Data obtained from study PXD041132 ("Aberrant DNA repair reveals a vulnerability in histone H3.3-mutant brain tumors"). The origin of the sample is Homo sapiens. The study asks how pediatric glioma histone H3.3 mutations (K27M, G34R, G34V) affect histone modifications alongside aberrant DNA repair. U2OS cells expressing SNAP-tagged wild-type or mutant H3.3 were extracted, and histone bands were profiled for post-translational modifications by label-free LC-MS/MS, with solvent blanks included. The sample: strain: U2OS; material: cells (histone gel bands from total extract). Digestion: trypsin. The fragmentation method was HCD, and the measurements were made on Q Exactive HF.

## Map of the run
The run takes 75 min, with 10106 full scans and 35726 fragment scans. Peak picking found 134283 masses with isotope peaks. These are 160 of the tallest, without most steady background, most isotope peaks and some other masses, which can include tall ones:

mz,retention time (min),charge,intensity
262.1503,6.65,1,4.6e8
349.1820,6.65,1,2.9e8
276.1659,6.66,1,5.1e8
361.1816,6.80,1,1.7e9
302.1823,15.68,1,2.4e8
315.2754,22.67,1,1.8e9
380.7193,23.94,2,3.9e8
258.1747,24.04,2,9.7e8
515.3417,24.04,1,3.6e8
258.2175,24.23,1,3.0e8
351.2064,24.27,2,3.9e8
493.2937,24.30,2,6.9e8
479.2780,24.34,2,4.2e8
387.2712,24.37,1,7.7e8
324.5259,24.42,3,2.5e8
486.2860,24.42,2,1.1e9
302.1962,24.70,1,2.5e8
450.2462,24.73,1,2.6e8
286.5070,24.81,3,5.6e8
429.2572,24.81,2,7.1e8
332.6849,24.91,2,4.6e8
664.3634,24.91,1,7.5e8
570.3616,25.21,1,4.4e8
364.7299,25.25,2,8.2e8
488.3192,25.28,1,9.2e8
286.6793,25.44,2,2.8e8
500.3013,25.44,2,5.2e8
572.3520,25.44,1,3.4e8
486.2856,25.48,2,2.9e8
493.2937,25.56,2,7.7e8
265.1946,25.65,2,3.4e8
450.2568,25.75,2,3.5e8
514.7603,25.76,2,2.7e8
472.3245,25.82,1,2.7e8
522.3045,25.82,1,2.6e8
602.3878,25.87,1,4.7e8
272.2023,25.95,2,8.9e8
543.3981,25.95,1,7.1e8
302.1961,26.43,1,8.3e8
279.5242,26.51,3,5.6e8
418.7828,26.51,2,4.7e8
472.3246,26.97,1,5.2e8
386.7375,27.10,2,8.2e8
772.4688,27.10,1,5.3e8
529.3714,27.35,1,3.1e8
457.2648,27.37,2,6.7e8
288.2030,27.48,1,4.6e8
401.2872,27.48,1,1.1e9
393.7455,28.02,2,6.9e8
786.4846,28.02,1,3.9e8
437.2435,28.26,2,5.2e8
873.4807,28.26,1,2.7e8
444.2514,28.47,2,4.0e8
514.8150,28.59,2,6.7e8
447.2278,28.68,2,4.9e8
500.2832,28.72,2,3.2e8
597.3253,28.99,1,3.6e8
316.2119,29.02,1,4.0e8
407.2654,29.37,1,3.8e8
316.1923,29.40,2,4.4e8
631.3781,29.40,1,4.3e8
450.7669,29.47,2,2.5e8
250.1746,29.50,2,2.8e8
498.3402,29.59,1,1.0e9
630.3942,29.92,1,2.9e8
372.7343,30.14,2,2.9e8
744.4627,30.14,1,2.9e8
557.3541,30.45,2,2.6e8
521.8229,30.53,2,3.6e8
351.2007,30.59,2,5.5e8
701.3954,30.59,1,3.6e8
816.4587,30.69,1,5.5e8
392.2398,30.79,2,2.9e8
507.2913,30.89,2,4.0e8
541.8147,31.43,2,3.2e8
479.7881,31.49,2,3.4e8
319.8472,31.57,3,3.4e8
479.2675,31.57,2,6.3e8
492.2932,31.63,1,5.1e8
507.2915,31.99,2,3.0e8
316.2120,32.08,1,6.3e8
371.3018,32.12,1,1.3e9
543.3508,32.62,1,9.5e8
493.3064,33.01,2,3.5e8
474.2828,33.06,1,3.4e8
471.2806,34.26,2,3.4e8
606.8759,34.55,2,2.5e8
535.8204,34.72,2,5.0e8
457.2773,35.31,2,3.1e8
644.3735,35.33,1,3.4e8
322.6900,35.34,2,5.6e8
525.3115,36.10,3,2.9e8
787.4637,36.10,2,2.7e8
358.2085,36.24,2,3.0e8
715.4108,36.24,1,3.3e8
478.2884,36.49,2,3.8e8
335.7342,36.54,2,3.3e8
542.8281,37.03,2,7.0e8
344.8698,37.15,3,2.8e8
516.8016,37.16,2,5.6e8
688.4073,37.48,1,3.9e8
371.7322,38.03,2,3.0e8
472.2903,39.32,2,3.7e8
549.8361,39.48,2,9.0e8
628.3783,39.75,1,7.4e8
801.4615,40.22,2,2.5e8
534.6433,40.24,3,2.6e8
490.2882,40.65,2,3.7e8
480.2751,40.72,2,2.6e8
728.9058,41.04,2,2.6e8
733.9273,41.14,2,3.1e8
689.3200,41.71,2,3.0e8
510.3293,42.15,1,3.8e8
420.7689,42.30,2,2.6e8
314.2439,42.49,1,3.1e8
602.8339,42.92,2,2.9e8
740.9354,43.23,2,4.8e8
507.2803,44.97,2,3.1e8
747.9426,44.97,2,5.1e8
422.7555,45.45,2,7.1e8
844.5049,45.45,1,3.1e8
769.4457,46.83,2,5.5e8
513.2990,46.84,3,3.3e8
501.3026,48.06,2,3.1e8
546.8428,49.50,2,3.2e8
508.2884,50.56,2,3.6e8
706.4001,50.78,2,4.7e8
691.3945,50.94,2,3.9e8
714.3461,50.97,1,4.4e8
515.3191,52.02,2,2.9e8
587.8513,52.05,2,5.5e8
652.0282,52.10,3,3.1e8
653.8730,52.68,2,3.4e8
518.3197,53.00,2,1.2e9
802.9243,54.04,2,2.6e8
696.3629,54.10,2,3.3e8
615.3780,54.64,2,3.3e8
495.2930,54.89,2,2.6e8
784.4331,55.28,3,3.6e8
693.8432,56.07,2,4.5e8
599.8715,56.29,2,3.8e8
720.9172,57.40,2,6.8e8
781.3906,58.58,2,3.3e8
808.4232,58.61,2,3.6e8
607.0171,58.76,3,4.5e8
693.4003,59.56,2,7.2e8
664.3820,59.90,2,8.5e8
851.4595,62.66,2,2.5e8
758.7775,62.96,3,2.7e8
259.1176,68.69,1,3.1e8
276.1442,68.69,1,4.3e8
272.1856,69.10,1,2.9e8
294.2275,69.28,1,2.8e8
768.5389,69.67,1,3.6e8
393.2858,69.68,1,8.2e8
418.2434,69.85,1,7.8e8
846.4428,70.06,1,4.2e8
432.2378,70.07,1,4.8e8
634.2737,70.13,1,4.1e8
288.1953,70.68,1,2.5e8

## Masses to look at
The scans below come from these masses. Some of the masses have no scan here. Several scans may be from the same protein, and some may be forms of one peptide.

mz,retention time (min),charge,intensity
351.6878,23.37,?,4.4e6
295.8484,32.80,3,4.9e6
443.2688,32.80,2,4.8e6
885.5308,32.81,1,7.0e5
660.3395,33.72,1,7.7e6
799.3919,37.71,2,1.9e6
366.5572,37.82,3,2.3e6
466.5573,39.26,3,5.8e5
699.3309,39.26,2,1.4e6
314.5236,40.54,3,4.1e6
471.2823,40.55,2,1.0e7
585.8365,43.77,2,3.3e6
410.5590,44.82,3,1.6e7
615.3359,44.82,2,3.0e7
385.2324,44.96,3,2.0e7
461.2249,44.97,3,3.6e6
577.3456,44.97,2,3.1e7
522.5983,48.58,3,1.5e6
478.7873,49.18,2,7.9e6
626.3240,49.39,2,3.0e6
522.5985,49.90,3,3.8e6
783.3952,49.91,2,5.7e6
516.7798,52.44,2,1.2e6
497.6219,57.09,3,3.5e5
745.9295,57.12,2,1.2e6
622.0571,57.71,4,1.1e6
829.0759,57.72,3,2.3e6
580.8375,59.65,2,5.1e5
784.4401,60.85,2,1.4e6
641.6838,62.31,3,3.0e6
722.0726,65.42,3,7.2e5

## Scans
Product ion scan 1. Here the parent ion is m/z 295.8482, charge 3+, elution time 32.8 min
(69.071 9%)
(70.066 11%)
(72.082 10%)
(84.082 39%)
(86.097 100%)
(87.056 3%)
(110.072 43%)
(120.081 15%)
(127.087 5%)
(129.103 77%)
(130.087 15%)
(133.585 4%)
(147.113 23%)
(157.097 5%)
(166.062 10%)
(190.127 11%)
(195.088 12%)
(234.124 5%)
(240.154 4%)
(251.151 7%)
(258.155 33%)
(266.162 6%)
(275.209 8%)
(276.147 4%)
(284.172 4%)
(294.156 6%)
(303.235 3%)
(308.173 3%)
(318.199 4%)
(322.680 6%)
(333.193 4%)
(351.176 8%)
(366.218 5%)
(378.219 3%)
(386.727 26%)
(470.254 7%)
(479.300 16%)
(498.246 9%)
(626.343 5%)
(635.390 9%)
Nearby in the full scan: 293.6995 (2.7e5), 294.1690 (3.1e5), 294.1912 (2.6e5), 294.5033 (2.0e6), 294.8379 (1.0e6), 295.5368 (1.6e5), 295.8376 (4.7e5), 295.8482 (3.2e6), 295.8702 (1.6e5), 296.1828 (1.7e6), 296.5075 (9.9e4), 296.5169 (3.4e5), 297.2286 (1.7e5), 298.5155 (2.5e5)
Best candidate: IHGVGFKK (secure)
Interpreted peaks:
  147.113 y1
  275.209 y2
  479.300 y4
  240.154 y4++
  635.390 y6
  318.199 y6++
  386.727 y7++
  258.155 y7+++
  251.151 b2
  308.173 b3
  129.103 y1-H2O
  130.087 y1-NH3
  378.219 y7-NH3++
  157.097 int. GV
  195.088 int. HG
  294.156 int. HGV
  333.193 int. GFK
  351.176 int. HGVG
  72.082 Imm-V
  84.082 Imm-K-NH3
  86.097 Imm-L/I
  110.072 Imm-H
  120.081 Imm-F

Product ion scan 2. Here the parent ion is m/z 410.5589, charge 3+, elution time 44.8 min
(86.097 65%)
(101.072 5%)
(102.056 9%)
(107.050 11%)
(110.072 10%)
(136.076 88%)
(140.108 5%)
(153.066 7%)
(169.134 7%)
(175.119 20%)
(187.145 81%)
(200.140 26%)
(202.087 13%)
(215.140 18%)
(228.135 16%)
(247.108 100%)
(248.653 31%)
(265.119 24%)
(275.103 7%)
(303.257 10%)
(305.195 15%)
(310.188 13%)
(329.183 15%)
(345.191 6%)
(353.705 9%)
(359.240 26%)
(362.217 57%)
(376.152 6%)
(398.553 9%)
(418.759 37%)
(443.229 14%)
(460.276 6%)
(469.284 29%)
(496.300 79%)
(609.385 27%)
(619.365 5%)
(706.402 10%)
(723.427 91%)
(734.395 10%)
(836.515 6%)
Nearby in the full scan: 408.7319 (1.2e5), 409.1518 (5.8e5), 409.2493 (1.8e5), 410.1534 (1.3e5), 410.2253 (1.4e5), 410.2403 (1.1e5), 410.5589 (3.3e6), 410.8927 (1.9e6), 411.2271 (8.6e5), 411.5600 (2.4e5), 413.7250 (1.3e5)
Best candidate: EYTINIHK(prop)R (probable)
Interpreted peaks:
  175.119 y1
  359.240 y2
  496.300 y3
  248.653 y3++
  609.385 y4
  305.195 y4++
  723.427 y5
  362.217 y5++
  836.515 y6
  418.759 y6++
  469.284 y7++
  706.402 y5-NH3
  353.705 y5-NH3++
  460.276 y7-H2O++
  275.103 b2-H2O
  376.152 b3-H2O
  102.056 a1
  265.119 a2
  187.145 int. TI-CO
  200.140 int. IN-CO
  215.140 int. TI
  228.135 int. IN
  329.183 int. TIN
  86.097 Imm-L/I
  110.072 Imm-H
  136.076 Imm-Y

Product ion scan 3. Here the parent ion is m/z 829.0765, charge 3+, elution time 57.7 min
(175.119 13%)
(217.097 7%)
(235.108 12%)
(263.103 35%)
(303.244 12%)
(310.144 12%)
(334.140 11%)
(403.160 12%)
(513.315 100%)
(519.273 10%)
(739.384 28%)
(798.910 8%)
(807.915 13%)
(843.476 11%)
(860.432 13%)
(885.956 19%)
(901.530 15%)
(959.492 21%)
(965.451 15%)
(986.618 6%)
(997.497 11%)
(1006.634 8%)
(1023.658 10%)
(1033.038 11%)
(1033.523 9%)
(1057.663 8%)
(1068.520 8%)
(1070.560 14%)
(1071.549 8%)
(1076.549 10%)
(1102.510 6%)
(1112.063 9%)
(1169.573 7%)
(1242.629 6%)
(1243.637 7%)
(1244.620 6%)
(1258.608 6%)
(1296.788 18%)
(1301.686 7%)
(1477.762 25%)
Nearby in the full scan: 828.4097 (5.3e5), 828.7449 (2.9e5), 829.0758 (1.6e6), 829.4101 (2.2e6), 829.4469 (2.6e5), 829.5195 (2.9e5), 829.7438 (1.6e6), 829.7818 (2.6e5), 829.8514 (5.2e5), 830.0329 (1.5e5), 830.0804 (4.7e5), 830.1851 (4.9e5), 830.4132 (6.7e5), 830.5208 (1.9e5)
Best candidate: FDASFFGVHPK(prop)QAHTMDPQLR (probable)
Interpreted peaks:
  175.119 y1
  513.315 y4
  860.432 y7
  997.497 y8
  1068.520 y9
  1477.762 y12
  739.384 y12++
  807.915 y13++
  885.956 y15++
  959.492 y16++
  1076.549 y18++
  1112.063 y19++
  1169.573 y20++
  263.103 b2
  334.140 b3
  798.910 y13-H2O++
  403.160 b4-H2O
  235.108 a2

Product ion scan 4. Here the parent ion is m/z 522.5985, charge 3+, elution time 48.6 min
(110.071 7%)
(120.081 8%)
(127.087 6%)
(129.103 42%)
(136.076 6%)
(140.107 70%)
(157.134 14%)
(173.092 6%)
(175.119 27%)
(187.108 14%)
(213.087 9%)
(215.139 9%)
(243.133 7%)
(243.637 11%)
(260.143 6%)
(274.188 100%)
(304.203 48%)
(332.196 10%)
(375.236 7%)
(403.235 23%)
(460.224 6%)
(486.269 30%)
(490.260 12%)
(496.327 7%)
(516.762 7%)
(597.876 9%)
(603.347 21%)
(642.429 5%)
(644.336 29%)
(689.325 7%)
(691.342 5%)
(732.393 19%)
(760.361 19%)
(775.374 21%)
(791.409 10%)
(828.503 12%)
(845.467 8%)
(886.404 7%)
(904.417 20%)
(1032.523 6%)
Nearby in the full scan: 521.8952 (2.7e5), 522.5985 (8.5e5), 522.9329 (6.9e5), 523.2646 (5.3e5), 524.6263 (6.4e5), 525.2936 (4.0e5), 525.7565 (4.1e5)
Best candidate: K(prop)FAMKEMGTPDVR (favoured); or (prop)-KFAMKEMGTPDVR (outside chance)
Interpreted peaks (best match):
  175.119 y1
  274.188 y2
  486.269 y4
  243.637 y4++
  644.336 y6
  775.374 y7
  904.417 y8
  1032.523 y9
  516.762 y9++
  691.342 y12++
  332.196 b2
  403.235 b3
  791.409 b6
  886.404 y8-H2O
  157.134 a1
  304.203 a2
  375.236 a3
  213.087 int. PD
  260.143 int. MK
  460.224 int. AMKE
  120.081 Imm-F

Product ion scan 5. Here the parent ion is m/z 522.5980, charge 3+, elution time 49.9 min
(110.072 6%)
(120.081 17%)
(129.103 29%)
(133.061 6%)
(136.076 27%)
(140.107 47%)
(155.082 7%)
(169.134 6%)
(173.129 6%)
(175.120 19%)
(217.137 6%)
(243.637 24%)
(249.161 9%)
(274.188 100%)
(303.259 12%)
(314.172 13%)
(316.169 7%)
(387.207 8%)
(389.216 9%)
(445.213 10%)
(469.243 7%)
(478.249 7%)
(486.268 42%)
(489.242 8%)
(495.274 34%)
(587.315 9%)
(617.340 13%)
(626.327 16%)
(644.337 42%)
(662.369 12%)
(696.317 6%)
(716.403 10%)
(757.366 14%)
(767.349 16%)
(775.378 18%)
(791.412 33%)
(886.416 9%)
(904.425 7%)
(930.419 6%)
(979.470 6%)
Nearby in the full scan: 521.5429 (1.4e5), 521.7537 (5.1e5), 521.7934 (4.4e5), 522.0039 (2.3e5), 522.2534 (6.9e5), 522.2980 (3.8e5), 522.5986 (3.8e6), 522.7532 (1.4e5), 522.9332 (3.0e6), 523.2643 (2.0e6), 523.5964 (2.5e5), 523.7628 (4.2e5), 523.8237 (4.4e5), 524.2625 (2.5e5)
Best candidate: KFAMK(prop)EMGTPDVR (probable)
Interpreted peaks:
  175.120 y1
  274.188 y2
  389.216 y3
  486.268 y4
  243.637 y4++
  587.315 y5
  644.337 y6
  775.378 y7
  904.425 y8
  478.249 b4
  662.369 b5
  791.412 b6
  979.470 b8
  469.243 y4-NH3
  626.327 y6-H2O
  757.366 y7-H2O
  886.416 y8-H2O
  387.207 b6-H2O++
  314.172 int. K(prop)E
  316.169 int. MK(prop)
  445.213 int. MK(prop)E
  120.081 Imm-F

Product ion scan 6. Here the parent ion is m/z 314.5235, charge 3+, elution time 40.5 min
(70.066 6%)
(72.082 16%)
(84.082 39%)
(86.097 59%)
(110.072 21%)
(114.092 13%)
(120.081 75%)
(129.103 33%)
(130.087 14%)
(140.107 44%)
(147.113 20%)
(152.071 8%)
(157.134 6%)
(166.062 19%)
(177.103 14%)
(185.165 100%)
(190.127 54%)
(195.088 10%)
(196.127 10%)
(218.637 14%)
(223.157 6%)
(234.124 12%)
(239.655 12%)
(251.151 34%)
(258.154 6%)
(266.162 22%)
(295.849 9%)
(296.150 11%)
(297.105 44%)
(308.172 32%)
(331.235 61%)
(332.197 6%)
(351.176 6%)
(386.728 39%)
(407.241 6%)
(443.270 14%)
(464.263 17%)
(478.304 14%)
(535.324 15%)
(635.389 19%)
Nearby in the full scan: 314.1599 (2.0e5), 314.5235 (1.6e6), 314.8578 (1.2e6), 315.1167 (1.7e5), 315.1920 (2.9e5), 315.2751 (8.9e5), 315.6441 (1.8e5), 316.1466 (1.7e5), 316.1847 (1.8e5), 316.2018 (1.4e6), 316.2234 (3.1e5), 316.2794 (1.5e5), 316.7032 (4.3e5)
Compared with scan 1, this peptide measures about 56.03 Da heavier. The peaks in common include that scan's b2, b3 and y1. Moved by the same mass: scan 1's y2 to 331.235, y4 to 535.324.
Best candidate: IHGVGFK(prop)K (probable)
Interpreted peaks:
  147.113 y1
  331.235 y2
  478.304 y3
  239.655 y3++
  535.324 y4
  251.151 b2
  308.172 b3
  407.241 b4
  464.263 b5
  129.103 y1-H2O
  130.087 y1-NH3
  223.157 a2
  195.088 int. HG
  332.197 int. FK(prop)
  351.176 int. HGVG
  72.082 Imm-V
  84.082 Imm-K-NH3
  86.097 Imm-L/I
  110.072 Imm-H
  120.081 Imm-F

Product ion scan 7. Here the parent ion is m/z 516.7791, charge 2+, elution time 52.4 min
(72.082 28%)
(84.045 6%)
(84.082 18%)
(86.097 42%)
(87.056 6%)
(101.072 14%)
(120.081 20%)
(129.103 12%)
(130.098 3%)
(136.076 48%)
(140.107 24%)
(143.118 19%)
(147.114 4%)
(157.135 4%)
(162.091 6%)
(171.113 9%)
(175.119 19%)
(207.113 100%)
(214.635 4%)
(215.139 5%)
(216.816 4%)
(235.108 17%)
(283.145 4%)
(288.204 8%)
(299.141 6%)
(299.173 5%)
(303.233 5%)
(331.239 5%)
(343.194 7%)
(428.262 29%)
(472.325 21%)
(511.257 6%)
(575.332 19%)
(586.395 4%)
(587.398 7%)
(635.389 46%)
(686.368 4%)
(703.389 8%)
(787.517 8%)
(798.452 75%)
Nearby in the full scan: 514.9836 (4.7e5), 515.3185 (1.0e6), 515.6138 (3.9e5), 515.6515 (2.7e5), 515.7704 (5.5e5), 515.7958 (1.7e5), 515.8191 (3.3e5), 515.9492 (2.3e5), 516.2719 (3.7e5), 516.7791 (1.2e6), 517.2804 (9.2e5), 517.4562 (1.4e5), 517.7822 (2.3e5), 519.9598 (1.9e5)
Best candidate: SFYYK(prop)LR (probable)
Interpreted peaks:
  175.119 y1
  288.204 y2
  472.325 y3
  635.389 y4
  798.452 y5
  235.108 b2
  207.113 a2
  511.257 int. YYK(prop)
  86.097 Imm-L/I
  120.081 Imm-F
  136.076 Imm-Y

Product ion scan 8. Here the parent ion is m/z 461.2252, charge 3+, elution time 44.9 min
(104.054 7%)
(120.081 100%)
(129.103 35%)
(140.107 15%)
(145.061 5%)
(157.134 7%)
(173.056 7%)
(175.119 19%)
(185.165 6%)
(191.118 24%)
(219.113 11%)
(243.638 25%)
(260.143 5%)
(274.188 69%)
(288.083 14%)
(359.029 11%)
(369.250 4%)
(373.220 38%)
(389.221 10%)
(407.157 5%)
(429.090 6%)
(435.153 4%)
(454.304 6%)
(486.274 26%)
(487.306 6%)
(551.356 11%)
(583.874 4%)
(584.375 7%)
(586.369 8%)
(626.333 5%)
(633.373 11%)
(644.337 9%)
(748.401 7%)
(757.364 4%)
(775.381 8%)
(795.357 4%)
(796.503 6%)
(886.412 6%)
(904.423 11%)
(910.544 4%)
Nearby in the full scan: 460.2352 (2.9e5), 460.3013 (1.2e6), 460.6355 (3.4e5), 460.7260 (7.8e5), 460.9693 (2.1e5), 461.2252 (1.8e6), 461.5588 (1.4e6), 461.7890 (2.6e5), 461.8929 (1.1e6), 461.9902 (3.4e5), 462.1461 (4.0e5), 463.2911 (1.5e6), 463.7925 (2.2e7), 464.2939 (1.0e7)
Against scan 5, the neutral mass is about 184.12 Da lighter. Shared peaks include scan 5's y1, y2, y4, y4++, y6, y7 and y8. Shifted by that mass: that scan's b8 to 795.357 (b7 here).
Best candidate: FAMKEMGTPDVR (secure)
Interpreted peaks:
  175.119 y1
  274.188 y2
  486.274 y4
  243.638 y4++
  644.337 y6
  775.381 y7
  904.423 y8
  219.113 b2
  795.357 b7
  626.333 y6-H2O
  757.364 y7-H2O
  886.412 y8-H2O
  191.118 a2
  260.143 int. MK
  104.054 Imm-M
  120.081 Imm-F

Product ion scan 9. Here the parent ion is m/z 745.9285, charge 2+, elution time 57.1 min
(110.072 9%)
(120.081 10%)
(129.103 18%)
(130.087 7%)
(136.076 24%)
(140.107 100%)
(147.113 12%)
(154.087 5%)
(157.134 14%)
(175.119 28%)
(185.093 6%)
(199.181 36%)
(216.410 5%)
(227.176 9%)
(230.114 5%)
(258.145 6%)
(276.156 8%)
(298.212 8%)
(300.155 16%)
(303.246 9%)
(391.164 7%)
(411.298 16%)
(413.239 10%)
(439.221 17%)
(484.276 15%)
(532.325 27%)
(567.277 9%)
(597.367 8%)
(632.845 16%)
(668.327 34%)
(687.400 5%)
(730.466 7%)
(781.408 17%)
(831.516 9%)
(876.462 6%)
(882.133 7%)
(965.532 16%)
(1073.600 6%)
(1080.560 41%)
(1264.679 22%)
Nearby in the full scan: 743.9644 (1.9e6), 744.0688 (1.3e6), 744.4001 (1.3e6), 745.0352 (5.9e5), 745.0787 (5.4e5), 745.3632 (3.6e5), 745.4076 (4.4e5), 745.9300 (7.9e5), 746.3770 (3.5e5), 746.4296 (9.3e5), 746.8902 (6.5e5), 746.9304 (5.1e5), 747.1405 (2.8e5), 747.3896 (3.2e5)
Best candidate: LLK(prop)DK(prop)ITQYEK (probable)
Interpreted peaks:
  147.113 y1
  276.156 y2
  439.221 y3
  567.277 y4
  668.327 y5
  781.408 y6
  965.532 y7
  1080.560 y8
  1264.679 y9
  632.845 y9++
  227.176 b2
  411.298 b3
  129.103 y1-H2O
  130.087 y1-NH3
  258.145 y2-H2O
  199.181 a2
  230.114 int. TQ
  298.212 int. LK(prop)
  300.155 int. K(prop)D
  413.239 int. LK(prop)D
  484.276 int. K(prop)DK(prop)
  136.076 Imm-Y

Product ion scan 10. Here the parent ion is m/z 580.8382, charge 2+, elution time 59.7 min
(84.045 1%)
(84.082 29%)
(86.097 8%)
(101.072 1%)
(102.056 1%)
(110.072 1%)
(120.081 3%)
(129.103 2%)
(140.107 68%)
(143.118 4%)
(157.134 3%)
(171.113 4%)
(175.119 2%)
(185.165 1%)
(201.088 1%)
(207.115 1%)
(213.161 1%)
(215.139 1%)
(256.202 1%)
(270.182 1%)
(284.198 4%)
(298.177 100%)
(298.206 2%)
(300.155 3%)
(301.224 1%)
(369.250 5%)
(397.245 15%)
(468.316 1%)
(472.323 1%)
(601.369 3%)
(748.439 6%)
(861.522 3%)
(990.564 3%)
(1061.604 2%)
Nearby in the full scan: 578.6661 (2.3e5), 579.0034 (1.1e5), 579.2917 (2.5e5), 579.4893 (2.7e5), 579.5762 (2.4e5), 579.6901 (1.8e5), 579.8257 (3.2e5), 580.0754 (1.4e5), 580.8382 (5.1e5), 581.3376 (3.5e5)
Best candidate: VAELFEK(prop)LR (uncertain)
Interpreted peaks:
  175.119 y1
  472.323 y3
  601.369 y4
  748.439 y5
  861.522 y6
  990.564 y7
  1061.604 y8
  171.113 b2
  300.155 b3
  143.118 a2
  84.045 Imm-E-H2O
  86.097 Imm-L/I
  102.056 Imm-E
  120.081 Imm-F

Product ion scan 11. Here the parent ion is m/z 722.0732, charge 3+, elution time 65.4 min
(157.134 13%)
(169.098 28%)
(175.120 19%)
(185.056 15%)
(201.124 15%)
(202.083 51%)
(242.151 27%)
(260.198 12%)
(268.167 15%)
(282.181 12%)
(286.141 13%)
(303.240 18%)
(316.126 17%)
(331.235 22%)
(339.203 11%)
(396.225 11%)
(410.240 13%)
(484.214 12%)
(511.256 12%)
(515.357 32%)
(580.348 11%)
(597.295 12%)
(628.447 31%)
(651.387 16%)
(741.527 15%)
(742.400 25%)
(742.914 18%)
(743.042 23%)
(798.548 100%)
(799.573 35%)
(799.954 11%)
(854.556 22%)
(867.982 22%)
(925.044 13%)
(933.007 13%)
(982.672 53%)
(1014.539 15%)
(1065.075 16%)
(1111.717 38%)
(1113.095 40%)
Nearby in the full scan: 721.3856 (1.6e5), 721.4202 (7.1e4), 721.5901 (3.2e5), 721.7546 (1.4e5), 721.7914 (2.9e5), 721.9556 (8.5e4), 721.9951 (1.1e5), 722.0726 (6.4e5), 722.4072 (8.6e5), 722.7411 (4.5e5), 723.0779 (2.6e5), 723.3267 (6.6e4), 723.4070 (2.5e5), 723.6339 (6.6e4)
Best candidate: NSNPALNDNLEK(prop)GLLK(prop)ALK (probable)
Interpreted peaks:
  260.198 y2
  331.235 y3
  515.357 y4
  628.447 y5
  741.527 y6
  798.548 y7
  982.672 y8
  1111.717 y9
  925.044 y16++
  202.083 b2
  316.126 b3
  484.214 b5
  597.295 b6
  185.056 b2-NH3
  169.098 int. PA
  242.151 int. K(prop)G
  282.181 int. PAL
  396.225 int. NPAL
  511.256 int. PALND

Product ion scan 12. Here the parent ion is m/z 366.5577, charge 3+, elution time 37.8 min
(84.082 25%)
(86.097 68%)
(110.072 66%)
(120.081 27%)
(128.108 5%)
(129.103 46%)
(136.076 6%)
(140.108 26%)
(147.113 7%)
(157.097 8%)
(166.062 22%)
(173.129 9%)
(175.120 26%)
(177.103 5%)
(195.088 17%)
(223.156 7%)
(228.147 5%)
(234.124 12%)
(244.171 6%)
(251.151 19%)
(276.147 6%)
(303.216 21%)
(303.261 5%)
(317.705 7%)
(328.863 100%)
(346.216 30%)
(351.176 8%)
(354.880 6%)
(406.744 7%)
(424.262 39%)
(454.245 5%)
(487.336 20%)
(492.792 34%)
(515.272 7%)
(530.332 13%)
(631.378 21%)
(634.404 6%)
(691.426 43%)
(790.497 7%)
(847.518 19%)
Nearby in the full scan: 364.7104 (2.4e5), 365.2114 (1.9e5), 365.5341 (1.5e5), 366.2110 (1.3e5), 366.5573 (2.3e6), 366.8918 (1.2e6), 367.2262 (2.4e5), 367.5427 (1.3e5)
Against scan 6, this peptide measures about 156.10 Da heavier. Recurring here: scan 6's b2. Moved by the same mass, divided by the ion's charge: scan 6's y1 to 303.216 (y2 here), y2 to 487.336 (y3 here), y3 to 634.404 (y4 here), y3++ to 317.705 (y4++ here), y4 to 691.426 (y5 here).
Best candidate: IHGVGFK(prop)KR (probable)
Interpreted peaks:
  175.120 y1
  303.216 y2
  487.336 y3
  244.171 y3++
  634.404 y4
  317.705 y4++
  691.426 y5
  346.216 y5++
  790.497 y6
  847.518 y7
  424.262 y7++
  492.792 y8++
  328.863 y8+++
  251.151 b2
  223.156 a2
  129.103 int. GV-CO
  157.097 int. GV
  195.088 int. HG
  351.176 int. HGVG
  84.082 Imm-K-NH3
  86.097 Imm-L/I
  110.072 Imm-H
  120.081 Imm-F

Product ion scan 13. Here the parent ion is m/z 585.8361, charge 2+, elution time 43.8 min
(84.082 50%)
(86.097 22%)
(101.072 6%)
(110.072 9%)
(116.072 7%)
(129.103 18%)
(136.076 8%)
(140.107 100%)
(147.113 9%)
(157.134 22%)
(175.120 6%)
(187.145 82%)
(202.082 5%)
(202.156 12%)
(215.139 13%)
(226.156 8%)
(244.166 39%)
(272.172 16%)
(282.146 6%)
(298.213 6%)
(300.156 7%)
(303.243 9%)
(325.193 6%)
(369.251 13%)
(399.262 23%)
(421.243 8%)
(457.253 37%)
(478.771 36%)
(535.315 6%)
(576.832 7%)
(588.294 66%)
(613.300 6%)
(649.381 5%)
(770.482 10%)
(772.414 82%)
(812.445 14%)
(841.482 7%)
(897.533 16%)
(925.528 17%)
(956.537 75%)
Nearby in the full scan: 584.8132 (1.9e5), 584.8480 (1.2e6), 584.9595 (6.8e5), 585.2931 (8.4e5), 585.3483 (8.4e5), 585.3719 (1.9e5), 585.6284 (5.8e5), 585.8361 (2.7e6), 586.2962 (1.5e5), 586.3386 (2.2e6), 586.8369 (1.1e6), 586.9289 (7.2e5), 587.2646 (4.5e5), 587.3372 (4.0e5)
Best candidate: TLK(prop)K(prop)MGQRP (probable)
Interpreted peaks:
  116.072 y1
  272.172 y2
  457.253 y4
  588.294 y5
  772.414 y6
  956.537 y7
  478.771 y7++
  535.315 y8++
  215.139 b2
  399.262 b3
  187.145 a2
  576.832 prec-H2O++
  298.213 int. LK(prop)
  369.251 int. K(prop)K(prop)
  86.097 Imm-L/I
  101.072 Imm-Q

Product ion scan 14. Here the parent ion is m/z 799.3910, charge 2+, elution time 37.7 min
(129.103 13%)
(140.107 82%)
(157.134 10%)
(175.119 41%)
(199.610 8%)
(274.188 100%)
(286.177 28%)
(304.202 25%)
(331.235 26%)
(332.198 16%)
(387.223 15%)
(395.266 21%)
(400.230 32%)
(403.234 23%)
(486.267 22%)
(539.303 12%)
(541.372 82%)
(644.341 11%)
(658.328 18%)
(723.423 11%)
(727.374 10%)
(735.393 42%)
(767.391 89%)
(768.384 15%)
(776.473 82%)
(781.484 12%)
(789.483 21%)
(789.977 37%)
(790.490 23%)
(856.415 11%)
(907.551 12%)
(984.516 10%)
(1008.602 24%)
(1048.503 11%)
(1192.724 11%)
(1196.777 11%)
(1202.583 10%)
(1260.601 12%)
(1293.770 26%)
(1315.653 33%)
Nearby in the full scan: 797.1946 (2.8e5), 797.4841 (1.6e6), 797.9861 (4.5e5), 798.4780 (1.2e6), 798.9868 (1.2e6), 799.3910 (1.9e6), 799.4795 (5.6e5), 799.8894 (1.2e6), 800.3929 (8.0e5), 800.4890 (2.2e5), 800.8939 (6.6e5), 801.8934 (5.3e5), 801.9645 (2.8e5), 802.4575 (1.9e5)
Best candidate: KFAMK(lac)EM(ox)GTPDVR (outside chance); or K(lac)FAMKEM(ox)GTPDVR (outside chance)
Interpreted peaks (best match):
  175.119 y1
  274.188 y2
  486.267 y4
  644.341 y6
  727.374 y7-CH4SO
  856.415 y8-CH4SO
  1260.601 b11-CH4SO
  767.391 prec-CH4SO++

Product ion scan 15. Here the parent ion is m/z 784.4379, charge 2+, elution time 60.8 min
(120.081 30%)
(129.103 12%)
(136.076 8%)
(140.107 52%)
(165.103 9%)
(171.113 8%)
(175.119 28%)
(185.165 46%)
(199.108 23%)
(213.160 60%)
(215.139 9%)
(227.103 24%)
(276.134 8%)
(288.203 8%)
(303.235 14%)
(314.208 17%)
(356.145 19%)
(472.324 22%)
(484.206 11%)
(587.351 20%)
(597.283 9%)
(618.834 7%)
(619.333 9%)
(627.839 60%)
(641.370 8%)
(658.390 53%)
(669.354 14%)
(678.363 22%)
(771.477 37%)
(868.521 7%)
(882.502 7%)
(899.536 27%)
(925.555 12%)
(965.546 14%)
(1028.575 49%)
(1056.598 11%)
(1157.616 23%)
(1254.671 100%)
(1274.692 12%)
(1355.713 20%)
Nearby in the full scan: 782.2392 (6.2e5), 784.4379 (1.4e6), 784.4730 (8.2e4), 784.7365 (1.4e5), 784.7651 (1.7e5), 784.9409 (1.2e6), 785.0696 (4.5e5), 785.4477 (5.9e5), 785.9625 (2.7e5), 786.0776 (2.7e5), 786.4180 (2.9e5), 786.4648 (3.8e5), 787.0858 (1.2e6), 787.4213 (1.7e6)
Best candidate: VLTPEEQLADK(prop)LR (probable)
Interpreted peaks:
  175.119 y1
  288.203 y2
  472.324 y3
  587.351 y4
  658.390 y5
  771.477 y6
  899.536 y7
  1028.575 y8
  1157.616 y9
  1254.671 y10
  627.839 y10++
  1355.713 y11
  678.363 y11++
  213.160 b2
  314.208 b3
  882.502 y7-NH3
  618.834 y10-H2O++
  185.165 a2
  171.113 int. TP-CO
  199.108 int. TP
  215.139 int. LT
  227.103 int. PE
  356.145 int. PEE
  484.206 int. PEEQ
  619.333 y10-H2O++ isotope

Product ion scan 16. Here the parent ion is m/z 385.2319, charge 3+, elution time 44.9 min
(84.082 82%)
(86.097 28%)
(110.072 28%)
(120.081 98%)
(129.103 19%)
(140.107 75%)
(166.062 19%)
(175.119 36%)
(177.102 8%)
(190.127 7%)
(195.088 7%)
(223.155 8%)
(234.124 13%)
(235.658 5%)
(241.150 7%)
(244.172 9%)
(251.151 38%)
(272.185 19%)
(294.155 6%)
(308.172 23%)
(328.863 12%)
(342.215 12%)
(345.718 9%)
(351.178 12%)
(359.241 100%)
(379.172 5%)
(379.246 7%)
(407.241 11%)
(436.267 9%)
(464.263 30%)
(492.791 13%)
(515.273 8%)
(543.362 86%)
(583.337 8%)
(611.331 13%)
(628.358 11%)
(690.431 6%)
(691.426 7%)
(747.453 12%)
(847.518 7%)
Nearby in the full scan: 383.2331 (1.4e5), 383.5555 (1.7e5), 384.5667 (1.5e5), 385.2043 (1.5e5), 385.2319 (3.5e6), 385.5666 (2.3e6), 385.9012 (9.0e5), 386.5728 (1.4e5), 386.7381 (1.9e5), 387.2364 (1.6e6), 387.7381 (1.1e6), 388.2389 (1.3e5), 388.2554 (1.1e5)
Compared with scan 12, the neutral mass is about 56.02 Da heavier. Recurring here: that scan's b2 and y1. Moved by the same mass, divided by the ion's charge: scan 12's y2 to 359.241, y3 to 543.362, y3++ to 272.185, y4 to 690.431, y4++ to 345.718.
Best candidate: IHGVGFK(prop)K(prop)R (probable)
Interpreted peaks:
  175.119 y1
  359.241 y2
  543.362 y3
  272.185 y3++
  690.431 y4
  345.718 y4++
  747.453 y5
  251.151 b2
  308.172 b3
  407.241 b4
  464.263 b5
  611.331 b6
  342.215 y2-NH3
  223.155 a2
  379.246 a4
  436.267 a5
  583.337 a6
  195.088 int. HG
  294.155 int. HGV
  351.178 int. HGVG
  86.097 Imm-L/I
  110.072 Imm-H
  120.081 Imm-F

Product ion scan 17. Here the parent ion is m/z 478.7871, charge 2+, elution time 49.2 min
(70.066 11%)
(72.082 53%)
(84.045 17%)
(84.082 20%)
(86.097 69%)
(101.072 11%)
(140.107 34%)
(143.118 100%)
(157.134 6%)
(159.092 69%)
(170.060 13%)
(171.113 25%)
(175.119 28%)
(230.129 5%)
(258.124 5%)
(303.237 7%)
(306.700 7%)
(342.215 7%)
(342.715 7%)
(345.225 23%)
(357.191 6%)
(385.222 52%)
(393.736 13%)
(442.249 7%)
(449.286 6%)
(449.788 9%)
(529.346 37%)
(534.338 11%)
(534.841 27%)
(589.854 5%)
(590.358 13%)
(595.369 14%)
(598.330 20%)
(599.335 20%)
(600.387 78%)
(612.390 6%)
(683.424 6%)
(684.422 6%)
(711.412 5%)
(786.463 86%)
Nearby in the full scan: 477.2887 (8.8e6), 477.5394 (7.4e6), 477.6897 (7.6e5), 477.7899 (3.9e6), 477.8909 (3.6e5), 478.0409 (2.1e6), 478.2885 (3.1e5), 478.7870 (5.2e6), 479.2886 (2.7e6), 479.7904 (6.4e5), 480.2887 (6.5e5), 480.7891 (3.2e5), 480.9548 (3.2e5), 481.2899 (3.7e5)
Best candidate: AVWAK(prop)GIR (probable)
Interpreted peaks:
  175.119 y1
  345.225 y3
  529.346 y4
  600.387 y5
  786.463 y6
  393.736 y6++
  171.113 b2
  357.191 b3
  385.222 y6-NH3++
  143.118 a2
  230.129 int. WA-CO
  258.124 int. WA
  442.249 int. WAK(prop)
  72.082 Imm-V
  86.097 Imm-L/I
  159.092 Imm-W

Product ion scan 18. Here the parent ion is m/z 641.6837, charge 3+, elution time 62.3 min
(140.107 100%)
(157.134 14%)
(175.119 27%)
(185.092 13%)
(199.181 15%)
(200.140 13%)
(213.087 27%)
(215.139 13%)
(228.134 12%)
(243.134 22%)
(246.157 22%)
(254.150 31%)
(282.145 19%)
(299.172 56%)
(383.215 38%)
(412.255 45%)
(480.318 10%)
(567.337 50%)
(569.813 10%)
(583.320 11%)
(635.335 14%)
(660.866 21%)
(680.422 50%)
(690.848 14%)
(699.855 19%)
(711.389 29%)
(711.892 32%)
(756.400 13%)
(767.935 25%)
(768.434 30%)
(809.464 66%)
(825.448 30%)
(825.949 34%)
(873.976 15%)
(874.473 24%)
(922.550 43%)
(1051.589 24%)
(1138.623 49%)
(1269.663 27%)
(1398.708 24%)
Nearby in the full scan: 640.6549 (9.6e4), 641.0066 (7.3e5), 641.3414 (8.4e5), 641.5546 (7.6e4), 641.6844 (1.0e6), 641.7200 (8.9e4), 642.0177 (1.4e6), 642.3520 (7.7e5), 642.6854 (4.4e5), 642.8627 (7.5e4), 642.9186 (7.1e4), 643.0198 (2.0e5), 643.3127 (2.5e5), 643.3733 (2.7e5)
Best candidate: K(prop)NLIEMSELEIK(prop)HAR (probable)
Interpreted peaks:
  175.119 y1
  246.157 y2
  383.215 y3
  567.337 y4
  680.422 y5
  809.464 y6
  922.550 y7
  1051.589 y8
  1138.623 y9
  569.813 y9++
  1269.663 y10
  635.335 y10++
  1398.708 y11
  699.855 y11++
  756.400 y12++
  299.172 b2
  412.255 b3
  690.848 y11-H2O++
  282.145 b2-NH3
  157.134 a1
  200.140 int. NL-CO
  215.139 int. IE-CO
  228.134 int. NL
  243.134 int. IE

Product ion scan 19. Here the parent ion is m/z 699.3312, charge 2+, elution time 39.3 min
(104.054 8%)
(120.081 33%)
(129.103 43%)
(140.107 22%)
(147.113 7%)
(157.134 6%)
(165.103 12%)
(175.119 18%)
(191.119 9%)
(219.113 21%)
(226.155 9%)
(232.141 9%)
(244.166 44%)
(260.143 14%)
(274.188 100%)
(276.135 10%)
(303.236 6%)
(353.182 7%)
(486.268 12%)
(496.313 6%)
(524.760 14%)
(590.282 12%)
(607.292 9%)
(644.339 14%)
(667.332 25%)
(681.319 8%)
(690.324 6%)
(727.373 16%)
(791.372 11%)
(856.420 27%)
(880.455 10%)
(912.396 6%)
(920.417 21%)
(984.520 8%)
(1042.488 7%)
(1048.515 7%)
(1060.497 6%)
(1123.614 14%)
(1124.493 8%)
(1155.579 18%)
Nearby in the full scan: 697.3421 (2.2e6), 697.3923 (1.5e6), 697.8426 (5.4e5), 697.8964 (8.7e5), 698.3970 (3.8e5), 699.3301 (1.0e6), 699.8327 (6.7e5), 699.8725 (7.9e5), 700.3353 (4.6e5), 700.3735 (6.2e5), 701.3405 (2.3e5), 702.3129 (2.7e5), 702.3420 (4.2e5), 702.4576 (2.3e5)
Against scan 8, the neutral mass is about 15.99 Da heavier. The peaks in common include scan 8's b2, y1, y2, y4 and y6. Shifted by that mass: that scan's y7 to 791.372, y8 to 920.417.
Best candidate: FAMKEM(ox)GTPDVR (secure)
Interpreted peaks:
  175.119 y1
  274.188 y2
  486.268 y4
  644.339 y6
  791.372 y7
  920.417 y8
  1048.515 y9
  524.760 y9++
  590.282 y10++
  219.113 b2
  607.292 b5
  912.396 b8
  727.373 y7-CH4SO
  856.420 y8-CH4SO
  984.520 y9-CH4SO
  191.119 a2
  667.332 prec-CH4SO++
  690.324 prec-H2O++
  260.143 int. MK
  104.054 Imm-M
  120.081 Imm-F

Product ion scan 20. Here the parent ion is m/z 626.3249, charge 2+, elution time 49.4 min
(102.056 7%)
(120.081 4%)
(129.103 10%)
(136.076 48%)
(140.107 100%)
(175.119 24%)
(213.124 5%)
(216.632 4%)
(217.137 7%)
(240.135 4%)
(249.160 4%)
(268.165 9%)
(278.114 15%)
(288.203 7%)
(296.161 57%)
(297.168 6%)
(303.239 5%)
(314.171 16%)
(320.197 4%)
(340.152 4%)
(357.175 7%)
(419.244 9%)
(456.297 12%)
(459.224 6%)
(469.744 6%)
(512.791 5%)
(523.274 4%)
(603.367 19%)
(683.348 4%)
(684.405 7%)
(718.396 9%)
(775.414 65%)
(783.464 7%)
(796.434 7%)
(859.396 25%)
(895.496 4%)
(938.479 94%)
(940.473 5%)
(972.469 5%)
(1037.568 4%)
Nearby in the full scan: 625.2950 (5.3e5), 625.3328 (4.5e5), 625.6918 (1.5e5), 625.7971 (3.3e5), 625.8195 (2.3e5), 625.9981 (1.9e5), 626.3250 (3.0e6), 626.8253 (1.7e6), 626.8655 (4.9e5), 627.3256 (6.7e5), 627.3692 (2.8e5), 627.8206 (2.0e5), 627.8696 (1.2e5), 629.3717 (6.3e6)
Best candidate: EK(prop)YGDK(prop)MLR (probable)
Interpreted peaks:
  175.119 y1
  288.203 y2
  419.244 y3
  603.367 y4
  718.396 y5
  775.414 y6
  938.479 y7
  469.744 y7++
  314.171 b2
  296.161 b2-H2O
  459.224 b3-H2O
  102.056 a1
  357.175 int. GDK(prop)
  136.076 Imm-Y

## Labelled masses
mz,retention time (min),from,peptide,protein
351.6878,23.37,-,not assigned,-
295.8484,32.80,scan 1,IHGVGFKK,RPL31
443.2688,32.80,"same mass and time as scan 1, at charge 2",IHGVGFKK,RPL31
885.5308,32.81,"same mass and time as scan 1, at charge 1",IHGVGFKK,RPL31
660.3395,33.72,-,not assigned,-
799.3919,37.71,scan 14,KFAMK(lac)EM(ox)GTPDVR (only a guess),"RPL31, if the peptide is right"
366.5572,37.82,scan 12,IHGVGFK(prop)KR,RPL31
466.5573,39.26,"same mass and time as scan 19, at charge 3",FAMKEM(ox)GTPDVR,RPL31
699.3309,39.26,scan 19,FAMKEM(ox)GTPDVR,RPL31
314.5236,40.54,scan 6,IHGVGFK(prop)K,RPL31
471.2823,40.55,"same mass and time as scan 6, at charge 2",IHGVGFK(prop)K,RPL31
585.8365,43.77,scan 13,TLK(prop)K(prop)MGQRP,EIF3L
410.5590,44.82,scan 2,EYTINIHK(prop)R,RPL31
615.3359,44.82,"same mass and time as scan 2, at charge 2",EYTINIHK(prop)R,RPL31
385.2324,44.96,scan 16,IHGVGFK(prop)K(prop)R,RPL31
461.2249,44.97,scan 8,FAMKEMGTPDVR,RPL31
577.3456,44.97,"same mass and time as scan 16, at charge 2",IHGVGFK(prop)K(prop)R,RPL31
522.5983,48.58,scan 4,K(prop)FAMKEMGTPDVR (site uncertain),RPL31
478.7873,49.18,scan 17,AVWAK(prop)GIR,RPL31
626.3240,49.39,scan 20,EK(prop)YGDK(prop)MLR,EIF3L
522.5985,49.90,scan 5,KFAMK(prop)EMGTPDVR,RPL31
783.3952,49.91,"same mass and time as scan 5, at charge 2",KFAMK(prop)EMGTPDVR,RPL31
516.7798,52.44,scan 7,SFYYK(prop)LR,FASN
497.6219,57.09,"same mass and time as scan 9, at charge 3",LLK(prop)DK(prop)ITQYEK,EIF3J
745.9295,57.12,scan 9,LLK(prop)DK(prop)ITQYEK,EIF3J
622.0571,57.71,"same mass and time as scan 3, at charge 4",FDASFFGVHPK(prop)QAHTMDPQLR,FASN
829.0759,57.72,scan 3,FDASFFGVHPK(prop)QAHTMDPQLR,FASN
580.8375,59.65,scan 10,VAELFEK(prop)LR (only a guess),"SNX5, if the peptide is right"
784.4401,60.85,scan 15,VLTPEEQLADK(prop)LR,EIF3J
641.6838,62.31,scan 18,K(prop)NLIEMSELEIK(prop)HAR,SNX5
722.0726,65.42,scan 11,NSNPALNDNLEK(prop)GLLK(prop)ALK,CLIC1

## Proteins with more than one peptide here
- Scans 1, 2, 4, 5, 6, 8, 12, 16, 17 and 19: 6 peptides of Large ribosomal subunit protein eL31 (RPL31, P62899). These scans cover residues 24-41, 51-63 and 71-78 of its 125 residues. Scan 14 may belong here too.
- Scans 3 and 7: 2 peptides of Fatty acid synthase (FASN, P49327). These scans cover residues 60-80 and 2422-2428 of its 2511 residues.
- Scans 9 and 15: 2 peptides of Eukaryotic translation initiation factor 3 subunit J (EIF3J, O75822). These scans cover residues 107-119 and 162-172 of its 258 residues.
- Scans 13 and 20: 2 peptides of Eukaryotic translation initiation factor 3 subunit L (EIF3L, Q9Y262). These scans cover residues 392-400 and 556-564 of its 564 residues.